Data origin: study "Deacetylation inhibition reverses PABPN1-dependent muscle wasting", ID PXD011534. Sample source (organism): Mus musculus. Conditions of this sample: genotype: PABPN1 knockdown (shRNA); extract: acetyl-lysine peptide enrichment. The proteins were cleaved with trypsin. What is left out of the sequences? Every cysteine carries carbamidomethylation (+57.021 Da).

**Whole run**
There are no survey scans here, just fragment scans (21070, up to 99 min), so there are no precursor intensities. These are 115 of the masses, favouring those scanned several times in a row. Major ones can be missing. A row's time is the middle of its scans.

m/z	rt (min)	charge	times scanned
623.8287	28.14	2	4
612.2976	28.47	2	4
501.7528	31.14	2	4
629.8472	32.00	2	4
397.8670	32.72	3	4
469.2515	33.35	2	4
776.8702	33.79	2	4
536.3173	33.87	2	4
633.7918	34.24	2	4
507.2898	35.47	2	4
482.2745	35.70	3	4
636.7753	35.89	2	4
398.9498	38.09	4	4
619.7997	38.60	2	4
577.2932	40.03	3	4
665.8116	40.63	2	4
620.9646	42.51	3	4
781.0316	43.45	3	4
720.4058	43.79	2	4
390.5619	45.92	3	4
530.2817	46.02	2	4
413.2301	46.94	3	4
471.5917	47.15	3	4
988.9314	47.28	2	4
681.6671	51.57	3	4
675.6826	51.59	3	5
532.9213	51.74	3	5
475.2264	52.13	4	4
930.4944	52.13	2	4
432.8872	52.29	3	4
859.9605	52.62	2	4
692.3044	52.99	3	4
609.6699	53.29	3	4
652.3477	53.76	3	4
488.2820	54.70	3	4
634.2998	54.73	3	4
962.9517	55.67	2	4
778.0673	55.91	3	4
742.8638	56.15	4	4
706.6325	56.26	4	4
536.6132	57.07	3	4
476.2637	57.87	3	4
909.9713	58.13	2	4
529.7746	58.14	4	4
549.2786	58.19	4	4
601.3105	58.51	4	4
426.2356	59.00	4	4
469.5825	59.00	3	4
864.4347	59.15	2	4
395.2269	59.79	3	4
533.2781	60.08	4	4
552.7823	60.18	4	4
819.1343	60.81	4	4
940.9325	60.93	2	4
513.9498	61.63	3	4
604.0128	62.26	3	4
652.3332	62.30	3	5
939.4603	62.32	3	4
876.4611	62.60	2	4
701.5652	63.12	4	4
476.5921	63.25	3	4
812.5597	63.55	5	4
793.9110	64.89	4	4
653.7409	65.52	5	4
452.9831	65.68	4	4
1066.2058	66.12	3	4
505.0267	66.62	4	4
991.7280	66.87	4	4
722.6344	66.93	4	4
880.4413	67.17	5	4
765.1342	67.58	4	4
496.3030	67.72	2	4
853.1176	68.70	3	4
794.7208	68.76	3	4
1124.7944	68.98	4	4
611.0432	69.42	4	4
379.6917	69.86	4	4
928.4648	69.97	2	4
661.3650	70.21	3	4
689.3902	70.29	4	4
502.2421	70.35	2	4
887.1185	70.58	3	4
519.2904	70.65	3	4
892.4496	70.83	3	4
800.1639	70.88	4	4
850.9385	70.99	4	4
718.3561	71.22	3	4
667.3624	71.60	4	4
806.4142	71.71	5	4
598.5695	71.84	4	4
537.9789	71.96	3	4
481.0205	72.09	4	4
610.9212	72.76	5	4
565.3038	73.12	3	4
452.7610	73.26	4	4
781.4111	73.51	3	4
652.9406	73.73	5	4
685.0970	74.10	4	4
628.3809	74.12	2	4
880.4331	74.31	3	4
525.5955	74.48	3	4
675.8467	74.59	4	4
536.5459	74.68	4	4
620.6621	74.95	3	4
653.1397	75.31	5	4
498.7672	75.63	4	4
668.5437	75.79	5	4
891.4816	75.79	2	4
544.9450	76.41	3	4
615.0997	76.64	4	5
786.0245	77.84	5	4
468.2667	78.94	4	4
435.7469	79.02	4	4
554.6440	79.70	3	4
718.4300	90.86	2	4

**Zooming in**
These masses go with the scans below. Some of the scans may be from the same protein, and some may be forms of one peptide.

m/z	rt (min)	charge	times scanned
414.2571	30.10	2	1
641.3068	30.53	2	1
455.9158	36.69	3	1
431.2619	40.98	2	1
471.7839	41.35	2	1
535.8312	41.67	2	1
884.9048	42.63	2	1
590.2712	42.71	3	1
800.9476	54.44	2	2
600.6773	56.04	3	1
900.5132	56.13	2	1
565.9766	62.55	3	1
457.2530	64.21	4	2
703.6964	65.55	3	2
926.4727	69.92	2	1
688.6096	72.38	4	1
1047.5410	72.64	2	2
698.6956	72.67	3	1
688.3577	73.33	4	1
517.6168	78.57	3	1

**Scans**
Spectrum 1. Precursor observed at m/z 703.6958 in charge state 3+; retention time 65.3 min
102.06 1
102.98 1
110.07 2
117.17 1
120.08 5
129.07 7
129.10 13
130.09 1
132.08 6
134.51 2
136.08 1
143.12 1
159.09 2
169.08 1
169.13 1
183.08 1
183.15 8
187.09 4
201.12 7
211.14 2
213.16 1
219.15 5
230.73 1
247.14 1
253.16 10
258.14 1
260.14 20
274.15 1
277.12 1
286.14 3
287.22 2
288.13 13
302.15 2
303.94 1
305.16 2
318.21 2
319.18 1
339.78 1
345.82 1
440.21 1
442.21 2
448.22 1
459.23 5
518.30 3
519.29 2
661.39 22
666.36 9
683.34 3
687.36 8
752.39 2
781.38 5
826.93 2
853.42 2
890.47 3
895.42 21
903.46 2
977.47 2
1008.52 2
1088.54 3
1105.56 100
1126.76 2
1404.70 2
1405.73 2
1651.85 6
Annotation: y4 = 519.29, y5 +F = 666.36, y6 +D = 781.38, y7 +N = 895.42, y7^2+ = 448.22, y8 +I = 1008.52, y9 +P = 1105.56, y12 +EGL = 1404.70, y13^2+ +V = 752.39, b2 +TW = 288.13, y1-H2O = 129.10, y1-NH3 = 130.09, y2-H2O = 258.14, y9-NH3 = 1088.54, a2 = 260.14, internal-LP-CO = 183.15, internal-LP = 211.14, internal-FV-CO = 219.15, internal-FV = 247.14, internal-VEG = 286.14, internal-PIND = 440.21, immonium E = 102.06, immonium F = 120.08, immonium K(ac) = 143.12, immonium W = 159.09
Peptide candidates:
  TWK[+42.0106]FVEGLPINDFSREK as its M+1 isotope [very strong, 99%]

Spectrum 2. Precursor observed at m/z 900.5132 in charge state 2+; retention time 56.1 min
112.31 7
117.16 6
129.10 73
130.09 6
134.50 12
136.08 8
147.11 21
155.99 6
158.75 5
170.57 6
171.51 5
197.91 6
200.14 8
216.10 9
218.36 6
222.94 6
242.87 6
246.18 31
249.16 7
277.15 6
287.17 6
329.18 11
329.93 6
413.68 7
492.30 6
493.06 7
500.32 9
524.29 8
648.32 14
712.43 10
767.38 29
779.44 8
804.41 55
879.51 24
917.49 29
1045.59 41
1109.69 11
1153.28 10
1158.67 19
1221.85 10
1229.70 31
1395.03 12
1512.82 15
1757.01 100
Annotation: y1 +K = 147.11, y2 +V = 246.18, y6 = 648.32, y8 +GV = 804.41, y9 +L = 917.49, y10 +K = 1045.59, y11 +L = 1158.67, y12 +A = 1229.70, y15^2+ +SQI = 779.44, b3 +AK[+42.0106]S = 329.18, y1-H2O = 129.10, y1-NH3 = 130.09
Peptide candidates:
  AK[+42.0106]SQIALKLGVTADDVK as its M+1 isotope [very strong, 99%]

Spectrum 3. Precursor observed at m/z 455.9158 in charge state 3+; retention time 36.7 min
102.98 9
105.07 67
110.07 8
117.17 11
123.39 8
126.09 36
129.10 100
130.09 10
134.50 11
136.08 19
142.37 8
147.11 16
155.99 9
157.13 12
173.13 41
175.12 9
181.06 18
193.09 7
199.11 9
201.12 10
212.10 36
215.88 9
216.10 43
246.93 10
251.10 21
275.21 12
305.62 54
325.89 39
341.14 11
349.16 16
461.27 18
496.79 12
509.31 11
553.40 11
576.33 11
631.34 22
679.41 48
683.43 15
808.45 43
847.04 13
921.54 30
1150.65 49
Annotation: y1 +K = 147.11, y2 +K = 275.21, y4 +YA = 509.31, y5 +K[+42.0106] = 679.41, y6 +E = 808.45, y7 +L = 921.54, y7^2+ = 461.27, y8^2+ +A = 496.79, y10 +GT = 1150.65, b2 +SQ = 216.10, y1-H2O = 129.10, y1-NH3 = 130.09, y11-NH3^2+ = 631.34, immonium K(ac)-NH3 = 126.09, immonium Y = 136.08
Peptide candidates:
  SQGTALEK[+42.0106]YAKK [very strong, 98%]

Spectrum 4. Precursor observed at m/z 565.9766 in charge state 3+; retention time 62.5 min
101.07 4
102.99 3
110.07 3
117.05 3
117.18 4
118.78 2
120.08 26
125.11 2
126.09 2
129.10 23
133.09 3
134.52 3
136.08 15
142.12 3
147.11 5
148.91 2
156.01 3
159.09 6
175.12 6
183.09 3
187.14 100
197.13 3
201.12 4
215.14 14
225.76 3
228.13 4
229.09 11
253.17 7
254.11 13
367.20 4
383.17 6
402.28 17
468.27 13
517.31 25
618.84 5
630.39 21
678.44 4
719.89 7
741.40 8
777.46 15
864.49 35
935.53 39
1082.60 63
Annotation: y1 +R = 175.12, y3 +KV = 402.28, y4 +D = 517.31, y5 +I = 630.39, y6 +F = 777.46, y7 +S = 864.49, y8 +A = 935.53, y8^2+ = 468.27, y9 +F = 1082.60, b2 +TL = 215.14, b2-H2O = 197.13, a2 = 187.14, internal-LN = 228.13, internal-NN = 229.09, immonium F = 120.08, immonium K(ac)-NH3 = 126.09
Peptide candidates:
  TLNNK[+42.0106]FASFIDKVR as its M+1 isotope [weak, 60%]
  TLN[+0.9840]NK[+42.0106]FASFIDKVR [very weak, 25%]
  TLNN[+0.9840]K[+42.0106]FASFIDKVR [very weak, 15%]

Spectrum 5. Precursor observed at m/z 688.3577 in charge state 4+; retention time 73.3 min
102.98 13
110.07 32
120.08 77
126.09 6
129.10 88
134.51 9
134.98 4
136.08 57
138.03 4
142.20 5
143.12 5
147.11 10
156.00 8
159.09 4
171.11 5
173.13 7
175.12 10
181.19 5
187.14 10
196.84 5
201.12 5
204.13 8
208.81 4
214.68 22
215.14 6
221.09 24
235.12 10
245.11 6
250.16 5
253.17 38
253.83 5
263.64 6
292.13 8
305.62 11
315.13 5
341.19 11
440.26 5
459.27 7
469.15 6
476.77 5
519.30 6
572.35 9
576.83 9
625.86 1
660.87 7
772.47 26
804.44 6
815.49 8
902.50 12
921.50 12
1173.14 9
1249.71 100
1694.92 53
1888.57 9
Annotation: y1 +K = 147.11, y2 +G = 204.13, y3 +H = 341.19, y4 +V = 440.26, y8 = 902.50, y10^2+ +HI = 576.83, y11 +P = 1249.71, y12^2+ +A = 660.87, y15^2+ +SSI = 804.44, y16 +S = 1694.92, y17^2+ +F = 921.50, b2 +YG = 221.09, b3 +A = 292.13, y1-H2O = 129.10, internal-SI-CO = 173.13, internal-IT-CO = 187.14, internal-SI = 201.12, internal-IT = 215.14, internal-PH = 235.12, immonium H = 110.07, immonium F = 120.08, immonium K(ac)-NH3 = 126.09, immonium Y = 136.08, immonium K(ac) = 143.12
Peptide candidates:
  YGAAFTQK[+42.0106]FSSSIAPHITTFLVHGK [strong, 90%]

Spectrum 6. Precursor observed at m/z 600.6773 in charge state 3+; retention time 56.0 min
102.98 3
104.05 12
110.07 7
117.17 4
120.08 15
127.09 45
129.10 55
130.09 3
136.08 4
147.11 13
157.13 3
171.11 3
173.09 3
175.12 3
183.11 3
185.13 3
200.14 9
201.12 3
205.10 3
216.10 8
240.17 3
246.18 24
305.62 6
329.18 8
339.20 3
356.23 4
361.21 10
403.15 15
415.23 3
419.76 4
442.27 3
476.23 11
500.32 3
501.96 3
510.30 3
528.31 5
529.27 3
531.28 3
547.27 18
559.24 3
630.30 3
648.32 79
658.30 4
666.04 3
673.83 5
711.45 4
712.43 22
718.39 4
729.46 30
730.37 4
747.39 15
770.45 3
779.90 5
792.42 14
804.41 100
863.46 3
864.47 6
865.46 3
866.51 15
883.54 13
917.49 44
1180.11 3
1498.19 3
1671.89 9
Annotation: y1 +K = 147.11, y2 +V = 246.18, y3 +D = 361.21, y4 +D = 476.23, y5 +A = 547.27, y6 +T = 648.32, y7 +V = 747.39, y8 +G = 804.41, y9 +L = 917.49, b2 +AK = 200.14, b4 +SQ = 415.23, b5 +I = 528.31, b7 +AL = 712.43, y1-H2O = 129.10, y1-NH3 = 130.09, y6-H2O = 630.30, b2-NH3 = 183.11, b5-H2O = 510.30, a5 = 500.32, internal-IA-CO = 157.13, internal-LG = 171.11, internal-TA = 173.09, internal-IA = 185.13, internal-VT = 201.12, internal-SQ = 216.10, internal-SQI = 329.18, internal-TADD = 403.15
Peptide candidates:
  AKSQIALK[+42.0106]LGVTADDVK as its M+1 isotope [very strong, 99%]

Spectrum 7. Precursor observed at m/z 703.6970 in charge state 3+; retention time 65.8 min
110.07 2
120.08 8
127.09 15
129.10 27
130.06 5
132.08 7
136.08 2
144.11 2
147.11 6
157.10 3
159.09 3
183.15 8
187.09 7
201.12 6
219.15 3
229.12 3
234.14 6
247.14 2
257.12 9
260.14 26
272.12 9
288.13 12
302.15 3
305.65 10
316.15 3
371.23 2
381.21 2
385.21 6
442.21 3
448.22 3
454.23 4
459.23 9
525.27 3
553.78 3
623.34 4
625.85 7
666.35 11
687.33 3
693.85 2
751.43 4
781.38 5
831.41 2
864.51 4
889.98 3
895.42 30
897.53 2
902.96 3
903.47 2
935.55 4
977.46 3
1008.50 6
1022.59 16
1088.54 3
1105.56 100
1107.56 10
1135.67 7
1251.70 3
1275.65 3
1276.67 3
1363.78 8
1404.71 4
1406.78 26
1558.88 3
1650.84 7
Annotation: y1 +K = 147.11, y5 = 666.35, y6 +D = 781.38, y7 +N = 895.42, y7^2+ = 448.22, y8 +I = 1008.50, y9 +P = 1105.56, y11 +GL = 1275.65, y12 +E = 1404.71, y14 +FV = 1650.84, b2 +TW = 288.13, y1-H2O = 129.10, y9-NH3 = 1088.54, y12-H2O^2+ = 693.85, a2 = 260.14, internal-VE-CO = 201.12, internal-FV-CO = 219.15, internal-VE = 229.12, internal-FV = 247.14, immonium F = 120.08, immonium W = 159.09
Peptide candidates:
  TWK[+42.0106]FVEGLPINDFSREK as its M+1 isotope [very strong, 99%]

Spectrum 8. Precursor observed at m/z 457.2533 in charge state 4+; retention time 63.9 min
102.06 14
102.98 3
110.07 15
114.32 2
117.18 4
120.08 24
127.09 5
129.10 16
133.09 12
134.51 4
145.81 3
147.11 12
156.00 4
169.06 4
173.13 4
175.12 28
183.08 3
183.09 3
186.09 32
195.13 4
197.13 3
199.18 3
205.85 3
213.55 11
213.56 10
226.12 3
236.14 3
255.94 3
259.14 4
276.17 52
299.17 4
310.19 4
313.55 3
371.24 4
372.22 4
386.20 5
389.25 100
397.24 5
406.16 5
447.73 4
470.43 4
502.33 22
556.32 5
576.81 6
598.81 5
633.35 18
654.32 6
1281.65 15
Annotation: no ion series assigned
Peptide candidates: not identified

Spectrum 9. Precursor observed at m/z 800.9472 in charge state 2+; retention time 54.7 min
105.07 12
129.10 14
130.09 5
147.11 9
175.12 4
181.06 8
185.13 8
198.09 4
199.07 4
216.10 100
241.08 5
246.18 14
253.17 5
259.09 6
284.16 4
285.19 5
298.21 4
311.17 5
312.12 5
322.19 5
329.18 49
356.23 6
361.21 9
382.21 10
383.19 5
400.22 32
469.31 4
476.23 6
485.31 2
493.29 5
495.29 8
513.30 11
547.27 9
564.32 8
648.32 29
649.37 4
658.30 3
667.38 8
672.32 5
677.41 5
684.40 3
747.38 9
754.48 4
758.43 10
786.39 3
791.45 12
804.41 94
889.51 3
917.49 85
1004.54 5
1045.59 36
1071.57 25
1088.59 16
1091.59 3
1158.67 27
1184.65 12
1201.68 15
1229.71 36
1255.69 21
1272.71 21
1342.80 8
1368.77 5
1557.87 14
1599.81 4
Annotation: y1 +K = 147.11, y2 +V = 246.18, y3 +D = 361.21, y4 +D = 476.23, y5 +A = 547.27, y6 +T = 648.32, y7 +V = 747.38, y8 +G = 804.41, y9 +L = 917.49, y10 +K[+43.0058] = 1088.59, y11 +L = 1201.68, y12 +A = 1272.71, b2 +SQ = 216.10, b3 +I = 329.18, b4 +A = 400.22, b5 +L = 513.30, b6 +K[+43.0058] = 684.40, y1-H2O = 129.10, y1-NH3 = 130.09, y8-H2O = 786.39, y10-NH3 = 1071.57, y11-NH3 = 1184.65, y12-NH3 = 1255.69, y13-NH3 = 1368.77, b2-H2O = 198.09, b2-NH3 = 199.07, b3-H2O = 311.17, b4-H2O = 382.21, b4-NH3 = 383.19, b5-H2O = 495.29, b6-NH3 = 667.38, a5 = 485.31, internal-IA = 185.13, internal-LK[+43.0058] = 285.19, internal-IAL = 298.21, internal-ALK[+43.0058] = 356.23, internal-IALK[+43.0058] = 469.31
Peptide candidates:
  SQIALK[+43.0058]LGVTADDVK [strong, 90%]

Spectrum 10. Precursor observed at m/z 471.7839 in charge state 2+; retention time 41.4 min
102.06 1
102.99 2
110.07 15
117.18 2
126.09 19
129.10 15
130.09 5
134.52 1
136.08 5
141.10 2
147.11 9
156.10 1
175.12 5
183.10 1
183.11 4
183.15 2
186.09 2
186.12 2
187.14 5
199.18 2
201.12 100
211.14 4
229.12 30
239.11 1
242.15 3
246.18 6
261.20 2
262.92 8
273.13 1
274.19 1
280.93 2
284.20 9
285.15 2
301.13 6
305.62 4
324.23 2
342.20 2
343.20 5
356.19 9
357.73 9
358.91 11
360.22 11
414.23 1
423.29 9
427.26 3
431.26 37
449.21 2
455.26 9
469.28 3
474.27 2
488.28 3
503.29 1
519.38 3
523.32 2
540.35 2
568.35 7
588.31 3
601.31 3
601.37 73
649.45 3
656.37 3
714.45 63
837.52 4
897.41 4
Annotation: y1 +K = 147.11, y2 +V = 246.18, y3 +N = 360.22, y4 +A = 431.26, y5 +K[+42.0106] = 601.37, y6 +L = 714.45, y6^2+ = 357.73, b2 +DL = 229.12, b3 +L = 342.20, y1-H2O = 129.10, y1-NH3 = 130.09, y3-NH3 = 343.20, y4-NH3 = 414.23, a2 = 201.12, internal-AN = 186.09, internal-K[+42.0106]A = 242.15, internal-LK[+42.0106] = 284.20, internal-ANV = 285.15, internal-K[+42.0106]AN = 356.19, internal-K[+42.0106]ANV = 455.26, internal-LK[+42.0106]AN = 469.28, immonium K(ac)-NH3 = 126.09
Peptide candidates:
  DLLK[+42.0106]ANVK [very strong, 99%]

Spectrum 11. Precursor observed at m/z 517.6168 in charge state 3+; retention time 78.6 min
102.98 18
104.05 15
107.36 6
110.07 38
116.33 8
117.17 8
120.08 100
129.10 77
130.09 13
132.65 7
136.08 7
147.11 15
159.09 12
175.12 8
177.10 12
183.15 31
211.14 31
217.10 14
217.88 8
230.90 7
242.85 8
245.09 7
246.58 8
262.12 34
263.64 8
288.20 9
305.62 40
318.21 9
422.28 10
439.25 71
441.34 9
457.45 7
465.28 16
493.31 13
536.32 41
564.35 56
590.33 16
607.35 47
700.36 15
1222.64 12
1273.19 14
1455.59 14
Annotation: y1 +K = 147.11, y2 +K[+43.0058] = 318.21, y3 +F = 465.28, y4 +A = 536.32, y5 +A = 607.35, b2 +FN = 262.12, b6 = 700.36, y1-H2O = 129.10, y1-NH3 = 130.09, y5-NH3 = 590.33, b2-NH3 = 245.09, internal-PILD = 439.25, immonium M = 104.05, immonium F = 120.08
Peptide candidates:
  FNPILDMLAAFK[+43.0058]K [strong, 90%]

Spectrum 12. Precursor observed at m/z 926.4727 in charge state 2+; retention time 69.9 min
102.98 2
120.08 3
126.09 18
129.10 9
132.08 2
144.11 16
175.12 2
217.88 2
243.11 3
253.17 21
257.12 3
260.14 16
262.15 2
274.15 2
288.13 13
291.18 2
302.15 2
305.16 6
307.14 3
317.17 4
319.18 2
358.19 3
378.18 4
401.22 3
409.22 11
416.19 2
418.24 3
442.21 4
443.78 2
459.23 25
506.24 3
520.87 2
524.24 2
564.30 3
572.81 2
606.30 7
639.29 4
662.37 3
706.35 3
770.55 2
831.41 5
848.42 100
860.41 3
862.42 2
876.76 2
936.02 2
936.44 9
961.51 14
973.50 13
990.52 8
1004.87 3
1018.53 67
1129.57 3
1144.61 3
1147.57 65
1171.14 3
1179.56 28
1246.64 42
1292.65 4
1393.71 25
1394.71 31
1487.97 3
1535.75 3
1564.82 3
Annotation: y1 +R = 175.12, y2 +S = 262.15, y3 +F = 409.22, y4 +D = 524.24, y7 +PIN = 848.42, y8 +L = 961.51, y9 +G = 1018.53, y10 +E = 1147.57, y11 +V = 1246.64, y12 +F = 1393.71, y13 +K[+43.0058] = 1564.82, b2 +TW = 288.13, b3 +K[+43.0058] = 459.23, b4 +F = 606.30, y4-H2O = 506.24, y7-NH3 = 831.41, y10-H2O = 1129.57, b3-NH3 = 442.21, a2 = 260.14, internal-K[+43.0058]F-CO = 291.18, internal-K[+43.0058]F = 319.18, internal-WK[+43.0058] = 358.19, internal-K[+43.0058]FV = 418.24, immonium F = 120.08, y12 isotope = 1394.71
Peptide candidates:
  TWK[+43.0058]FVEGLPINDFSR [strong, 90%]

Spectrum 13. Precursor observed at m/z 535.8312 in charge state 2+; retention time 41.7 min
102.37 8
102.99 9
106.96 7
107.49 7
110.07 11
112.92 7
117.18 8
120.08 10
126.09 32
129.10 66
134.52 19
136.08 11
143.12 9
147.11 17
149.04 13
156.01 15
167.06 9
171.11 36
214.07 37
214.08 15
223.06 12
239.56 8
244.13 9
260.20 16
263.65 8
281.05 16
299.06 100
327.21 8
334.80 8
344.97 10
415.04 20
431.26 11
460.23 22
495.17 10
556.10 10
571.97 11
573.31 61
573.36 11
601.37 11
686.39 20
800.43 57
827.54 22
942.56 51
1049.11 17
Relative to scan 10, this peptide measures about 128.09 Da heavier. Recurring here: that scan's y1, y4 and y5.
Annotation: y1 +K = 147.11, y4 +ANV = 431.26, y5 +K[+42.0106] = 601.37, y7 +LL = 827.54, y8 +D = 942.56, b2 +KD = 244.13, y1-H2O = 129.10, immonium K(ac)-NH3 = 126.09, immonium K(ac) = 143.12
Peptide candidates:
  KDLLK[+42.0106]ANVK [strong, 90%]

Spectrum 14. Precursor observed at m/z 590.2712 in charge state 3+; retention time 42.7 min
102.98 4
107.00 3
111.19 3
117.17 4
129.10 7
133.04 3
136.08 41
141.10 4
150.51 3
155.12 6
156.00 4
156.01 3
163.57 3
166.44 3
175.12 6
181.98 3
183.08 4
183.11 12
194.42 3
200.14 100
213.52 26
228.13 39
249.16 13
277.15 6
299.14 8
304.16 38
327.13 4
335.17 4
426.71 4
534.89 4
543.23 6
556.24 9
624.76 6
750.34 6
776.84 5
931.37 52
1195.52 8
Annotation: y1 +R = 175.12, y2 +E = 304.16, y4 +HD = 556.24, y7 +CNT = 931.37, b2 +NI = 228.13, a2 = 200.14, internal-IY-CO = 249.16, internal-IY = 277.15, internal-YY-CO = 299.14, internal-YY = 327.13, immonium C(cam) = 133.04, immonium Y = 136.08
Peptide candidates:
  NIIYYK[+42.0106]CNTHDER as its M+1 isotope [weak, 40%]

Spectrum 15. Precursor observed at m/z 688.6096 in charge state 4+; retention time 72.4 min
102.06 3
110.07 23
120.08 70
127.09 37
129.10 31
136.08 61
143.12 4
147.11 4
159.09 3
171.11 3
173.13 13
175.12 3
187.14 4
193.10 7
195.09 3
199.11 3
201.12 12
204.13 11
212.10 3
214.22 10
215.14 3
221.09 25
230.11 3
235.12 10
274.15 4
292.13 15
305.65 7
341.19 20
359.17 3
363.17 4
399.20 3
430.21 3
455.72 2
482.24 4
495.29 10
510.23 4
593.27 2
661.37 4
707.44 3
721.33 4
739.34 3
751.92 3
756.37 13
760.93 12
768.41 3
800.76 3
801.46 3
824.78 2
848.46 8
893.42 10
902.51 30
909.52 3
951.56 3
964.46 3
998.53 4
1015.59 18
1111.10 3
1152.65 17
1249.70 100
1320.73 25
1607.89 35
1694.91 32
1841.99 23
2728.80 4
Annotation: y1 +K = 147.11, y2 +G = 204.13, y3 +H = 341.19, y7 = 801.46, y8 +T = 902.51, y9 +I = 1015.59, y10 +H = 1152.65, y11 +P = 1249.70, y12 +A = 1320.73, y14^2+ +SI = 760.93, y15 +S = 1607.89, y16 +S = 1694.91, y17 +F = 1841.99, b2 +YG = 221.09, b3 +A = 292.13, b4 +A = 363.17, b5 +F = 510.23, b7 +TQ = 739.34, y1-H2O = 129.10, y14-H2O^2+ = 751.92, b6-H2O = 593.27, b7-H2O = 721.33, a2 = 193.10, a5 = 482.24, internal-SI-CO = 173.13, internal-IT-CO = 187.14, internal-HG = 195.09, internal-SI = 201.12, internal-TQ-H2O = 212.10, internal-IT = 215.14, internal-TQ = 230.11, internal-PH = 235.12, immonium H = 110.07, immonium F = 120.08, immonium Y = 136.08, immonium K(ac) = 143.12
Peptide candidates:
  YGAAFTQK[+42.0106]FSSSIAPHITTFLVHGK as its M+1 isotope [very strong, 99%]

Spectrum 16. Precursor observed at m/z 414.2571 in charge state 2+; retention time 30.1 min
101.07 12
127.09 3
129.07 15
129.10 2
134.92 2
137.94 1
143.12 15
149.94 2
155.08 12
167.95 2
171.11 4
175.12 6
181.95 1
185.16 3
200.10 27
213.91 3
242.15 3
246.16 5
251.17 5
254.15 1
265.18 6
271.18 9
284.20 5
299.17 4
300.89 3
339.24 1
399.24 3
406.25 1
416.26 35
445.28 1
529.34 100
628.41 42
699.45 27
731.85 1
Annotation: y1 +R = 175.12, y2 +A = 246.16, y3 +K[+42.0106] = 416.26, y4 +I = 529.34, y4^2+ = 265.18, y5 +V = 628.41, y6 +A = 699.45, b2 +GA = 129.07, b3 +A = 200.10, b4 +V = 299.17, y3-NH3 = 399.24, a2 = 101.07, a4 = 271.18, internal-AV = 171.11, internal-K[+42.0106]A = 242.15, internal-IK[+42.0106] = 284.20, immonium K(ac) = 143.12
Peptide candidates:
  GAAVIK[+42.0106]AR [very strong, 99%]

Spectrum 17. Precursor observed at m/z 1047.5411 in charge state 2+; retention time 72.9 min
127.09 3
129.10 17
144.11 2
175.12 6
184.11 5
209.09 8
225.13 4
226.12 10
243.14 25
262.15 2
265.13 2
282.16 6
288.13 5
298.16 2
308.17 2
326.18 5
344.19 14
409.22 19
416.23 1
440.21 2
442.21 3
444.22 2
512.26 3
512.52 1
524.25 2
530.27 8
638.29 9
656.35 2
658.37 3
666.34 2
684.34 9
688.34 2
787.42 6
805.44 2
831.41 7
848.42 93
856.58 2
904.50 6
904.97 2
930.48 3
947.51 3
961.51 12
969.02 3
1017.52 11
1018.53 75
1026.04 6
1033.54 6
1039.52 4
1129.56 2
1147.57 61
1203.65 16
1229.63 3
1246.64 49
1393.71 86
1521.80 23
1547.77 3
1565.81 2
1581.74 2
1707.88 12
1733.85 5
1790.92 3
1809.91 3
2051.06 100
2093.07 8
Annotation: y1 +R = 175.12, y2 +S = 262.15, y3 +F = 409.22, y4 +D = 524.25, y5 +N = 638.29, y7 +PI = 848.42, y8 +L = 961.51, y9 +G = 1018.53, y10 +E = 1147.57, y11 +V = 1246.64, y12 +F = 1393.71, b2 +NK = 243.14, b3 +T = 344.19, b4 +W = 530.27, y7-NH3 = 831.41, y10-H2O = 1129.56, b2-H2O = 225.13, b2-NH3 = 226.12, b3-H2O = 326.18, b4-H2O = 512.26, p = 2093.07, internal-TW = 288.13, internal-KTW = 416.23, internal-PIND = 440.21
Peptide candidates:
  NKTWK[+42.0106]FVEGLPINDFSR as its M+1 isotope [very strong, 99%]

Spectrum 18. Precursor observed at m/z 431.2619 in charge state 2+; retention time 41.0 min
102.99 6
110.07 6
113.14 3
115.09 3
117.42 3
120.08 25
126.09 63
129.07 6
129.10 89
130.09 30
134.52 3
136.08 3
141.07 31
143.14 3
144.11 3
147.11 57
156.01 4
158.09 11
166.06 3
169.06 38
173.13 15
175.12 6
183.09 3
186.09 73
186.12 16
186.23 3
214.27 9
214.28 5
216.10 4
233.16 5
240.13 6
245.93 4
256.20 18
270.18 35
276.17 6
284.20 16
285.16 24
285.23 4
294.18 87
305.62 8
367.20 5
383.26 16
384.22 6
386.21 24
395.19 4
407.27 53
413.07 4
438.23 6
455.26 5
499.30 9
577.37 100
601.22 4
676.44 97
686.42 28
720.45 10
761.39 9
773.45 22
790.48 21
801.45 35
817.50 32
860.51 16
Annotation: y1 +K = 147.11, y2 +F = 294.18, y3 +I = 407.27, y4 +K[+42.0106] = 577.37, y5 +V = 676.44, y6 +N = 790.48, b2 +AN = 186.09, b3 +V = 285.16, b4 +K[+42.0106] = 455.26, y1-H2O = 129.10, y1-NH3 = 130.09, y2-H2O = 276.17, y6-NH3 = 773.45, b2-NH3 = 169.06, b4-NH3 = 438.23, a2 = 158.09, internal-K[+42.0106]I-CO = 256.20, internal-VK[+42.0106] = 270.18, internal-K[+42.0106]I = 284.20, internal-VK[+42.0106]I = 383.26, internal-NVK[+42.0106] = 384.22, immonium F = 120.08, immonium K(ac)-NH3 = 126.09
Peptide candidates:
  ANVK[+42.0106]IFK [very strong, 99%]

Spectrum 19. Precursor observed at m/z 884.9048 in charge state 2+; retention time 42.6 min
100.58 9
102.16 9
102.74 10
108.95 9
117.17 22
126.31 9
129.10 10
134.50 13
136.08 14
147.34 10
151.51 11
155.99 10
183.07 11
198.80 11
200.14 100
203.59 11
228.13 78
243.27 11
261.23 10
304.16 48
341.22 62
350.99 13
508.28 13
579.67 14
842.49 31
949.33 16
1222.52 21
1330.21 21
Annotation: no ion series assigned
Peptide candidates: not identified

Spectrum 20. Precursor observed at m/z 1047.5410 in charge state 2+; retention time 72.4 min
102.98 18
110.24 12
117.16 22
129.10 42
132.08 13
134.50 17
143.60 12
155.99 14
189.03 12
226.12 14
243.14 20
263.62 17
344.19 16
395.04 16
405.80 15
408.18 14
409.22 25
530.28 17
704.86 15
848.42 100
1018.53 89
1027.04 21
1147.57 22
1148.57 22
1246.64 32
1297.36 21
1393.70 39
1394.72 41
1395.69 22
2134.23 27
Annotation: y3 +FSR = 409.22, y7 = 848.42, y9 +GL = 1018.53, y10 +E = 1147.57, y11 +V = 1246.64, y12 +F = 1393.70, b2 +NK = 243.14, b3 +T = 344.19, b4 +W = 530.28, b2-NH3 = 226.12, y12 isotope = 1394.72
Peptide candidates:
  NKTWK[+42.0106]FVEGLPINDFSR as its M+1 isotope [very strong, 99%]

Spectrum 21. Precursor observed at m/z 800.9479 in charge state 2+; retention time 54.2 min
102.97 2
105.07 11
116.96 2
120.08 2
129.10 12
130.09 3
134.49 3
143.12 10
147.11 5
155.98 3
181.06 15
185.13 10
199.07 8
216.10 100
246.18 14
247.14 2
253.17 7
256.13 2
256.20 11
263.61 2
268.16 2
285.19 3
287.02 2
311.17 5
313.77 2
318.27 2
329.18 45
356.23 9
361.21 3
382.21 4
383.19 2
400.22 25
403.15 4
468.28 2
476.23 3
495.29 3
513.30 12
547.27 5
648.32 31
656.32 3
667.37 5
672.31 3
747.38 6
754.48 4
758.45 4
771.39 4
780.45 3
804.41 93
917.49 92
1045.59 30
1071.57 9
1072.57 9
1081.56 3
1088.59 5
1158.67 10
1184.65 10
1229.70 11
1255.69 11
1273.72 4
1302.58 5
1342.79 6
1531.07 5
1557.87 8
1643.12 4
Annotation: y1 +K = 147.11, y2 +V = 246.18, y3 +D = 361.21, y4 +D = 476.23, y5 +A = 547.27, y6 +T = 648.32, y7 +V = 747.38, y8 +G = 804.41, y9 +L = 917.49, b2 +SQ = 216.10, b3 +I = 329.18, b4 +A = 400.22, b5 +L = 513.30, y1-H2O = 129.10, y1-NH3 = 130.09, b2-NH3 = 199.07, b3-H2O = 311.17, b4-H2O = 382.21, b4-NH3 = 383.19, b5-H2O = 495.29, b9-NH3^2+ = 468.28, internal-IA = 185.13, internal-TADD = 403.15, immonium K(ac) = 143.12
Peptide candidates:
  SQIALK[+42.0106]LGVTADDVK as its M+1 isotope [very strong, 99%]

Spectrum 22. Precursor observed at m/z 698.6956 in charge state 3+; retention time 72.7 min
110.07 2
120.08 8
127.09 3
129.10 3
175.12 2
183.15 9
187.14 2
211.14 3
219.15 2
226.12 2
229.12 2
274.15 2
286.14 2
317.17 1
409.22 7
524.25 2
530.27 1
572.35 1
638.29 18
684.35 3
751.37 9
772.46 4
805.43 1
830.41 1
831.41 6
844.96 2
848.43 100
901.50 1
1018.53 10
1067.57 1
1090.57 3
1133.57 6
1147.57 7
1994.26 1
Compared with scan 12, the neutral mass is about 242.13 Da heavier. Shared peaks include scan 12's y1, y3, y4, y9 and y10. Shifted by that mass: that scan's b2 to 530.27 (b4 here).
Annotation: y1 +R = 175.12, y3 +FS = 409.22, y4 +D = 524.25, y5 +N = 638.29, y6 +I = 751.37, y9 +GLP = 1018.53, y10 +E = 1147.57, b4 = 530.27, b9 = 1133.57, y7-H2O = 830.41, b2-NH3 = 226.12, b5-NH3 = 684.35, b6-NH3 = 831.41, internal-LP-CO = 183.15, internal-LP = 211.14, internal-VE = 229.12, internal-VEG = 286.14, immonium F = 120.08
Peptide candidates:
  NKTWK[+43.0058]FVEGLPINDFSR [strong, 90%]

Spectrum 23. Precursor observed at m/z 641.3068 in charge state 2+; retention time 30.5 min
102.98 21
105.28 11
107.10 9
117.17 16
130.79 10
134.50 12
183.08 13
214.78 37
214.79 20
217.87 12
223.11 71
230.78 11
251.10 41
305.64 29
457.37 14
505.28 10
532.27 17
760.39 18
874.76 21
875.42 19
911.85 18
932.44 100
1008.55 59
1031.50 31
Annotation: no ion series assigned
Peptide candidates: no confident match

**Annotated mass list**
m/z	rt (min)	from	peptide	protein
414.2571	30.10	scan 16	GAAVIK[+42.0106]AR	Mdh1
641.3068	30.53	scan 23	unlabelled	-
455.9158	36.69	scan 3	SQGTALEK[+42.0106]YAKK	Mdh1
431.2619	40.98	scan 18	ANVK[+42.0106]IFK	Mdh1
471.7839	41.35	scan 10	DLLK[+42.0106]ANVK	Mdh1
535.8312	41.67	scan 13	KDLLK[+42.0106]ANVK	Mdh1
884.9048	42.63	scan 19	unlabelled	-
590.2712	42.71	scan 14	NIIYYK[+42.0106]CNTHDER as its M+1 isotope (only a guess)	Phkb, if the peptide is right
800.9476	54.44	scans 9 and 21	SQIALK[+42.0106]LGVTADDVK as its M+1 isotope	Mdh1
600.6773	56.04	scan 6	AKSQIALK[+42.0106]LGVTADDVK as its M+1 isotope	Mdh1
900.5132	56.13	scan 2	AK[+42.0106]SQIALKLGVTADDVK as its M+1 isotope	Mdh1
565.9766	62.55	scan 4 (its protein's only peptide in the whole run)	TLNNK[+42.0106]FASFIDKVR as its M+1 isotope (uncertain)	Krt75 (or a close relative), a contaminant (rests on one peptide)
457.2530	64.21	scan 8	unlabelled	-
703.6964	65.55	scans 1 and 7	TWK[+42.0106]FVEGLPINDFSREK as its M+1 isotope	Mdh1
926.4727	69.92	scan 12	TWK[+43.0058]FVEGLPINDFSR	Mdh1
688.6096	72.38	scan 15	YGAAFTQK[+42.0106]FSSSIAPHITTFLVHGK as its M+1 isotope	Phkb
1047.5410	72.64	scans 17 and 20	NKTWK[+42.0106]FVEGLPINDFSR as its M+1 isotope	Mdh1
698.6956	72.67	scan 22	NKTWK[+43.0058]FVEGLPINDFSR	Mdh1
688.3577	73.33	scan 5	YGAAFTQK[+42.0106]FSSSIAPHITTFLVHGK	Phkb
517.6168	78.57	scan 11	FNPILDMLAAFK[+43.0058]K	Phkb

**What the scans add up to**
- Scans 1, 2, 3, 6, 7, 9, 10, 12, 13, 16, 17, 18, 20, 21 and 22: 10 peptides of Malate dehydrogenase, cytoplasmic (Mdh1, P14152). These scans cover residues 99-122, 163-179, 231-238 and 294-312 of its 334 residues.
- Scans 5, 11 and 15: 2 peptides of Phosphorylase b kinase regulatory subunit (Phkb, A0AAQ4VMQ4). These scans cover residues 631-643 and 784-808 of its 1093 residues. Scan 14 may belong here too.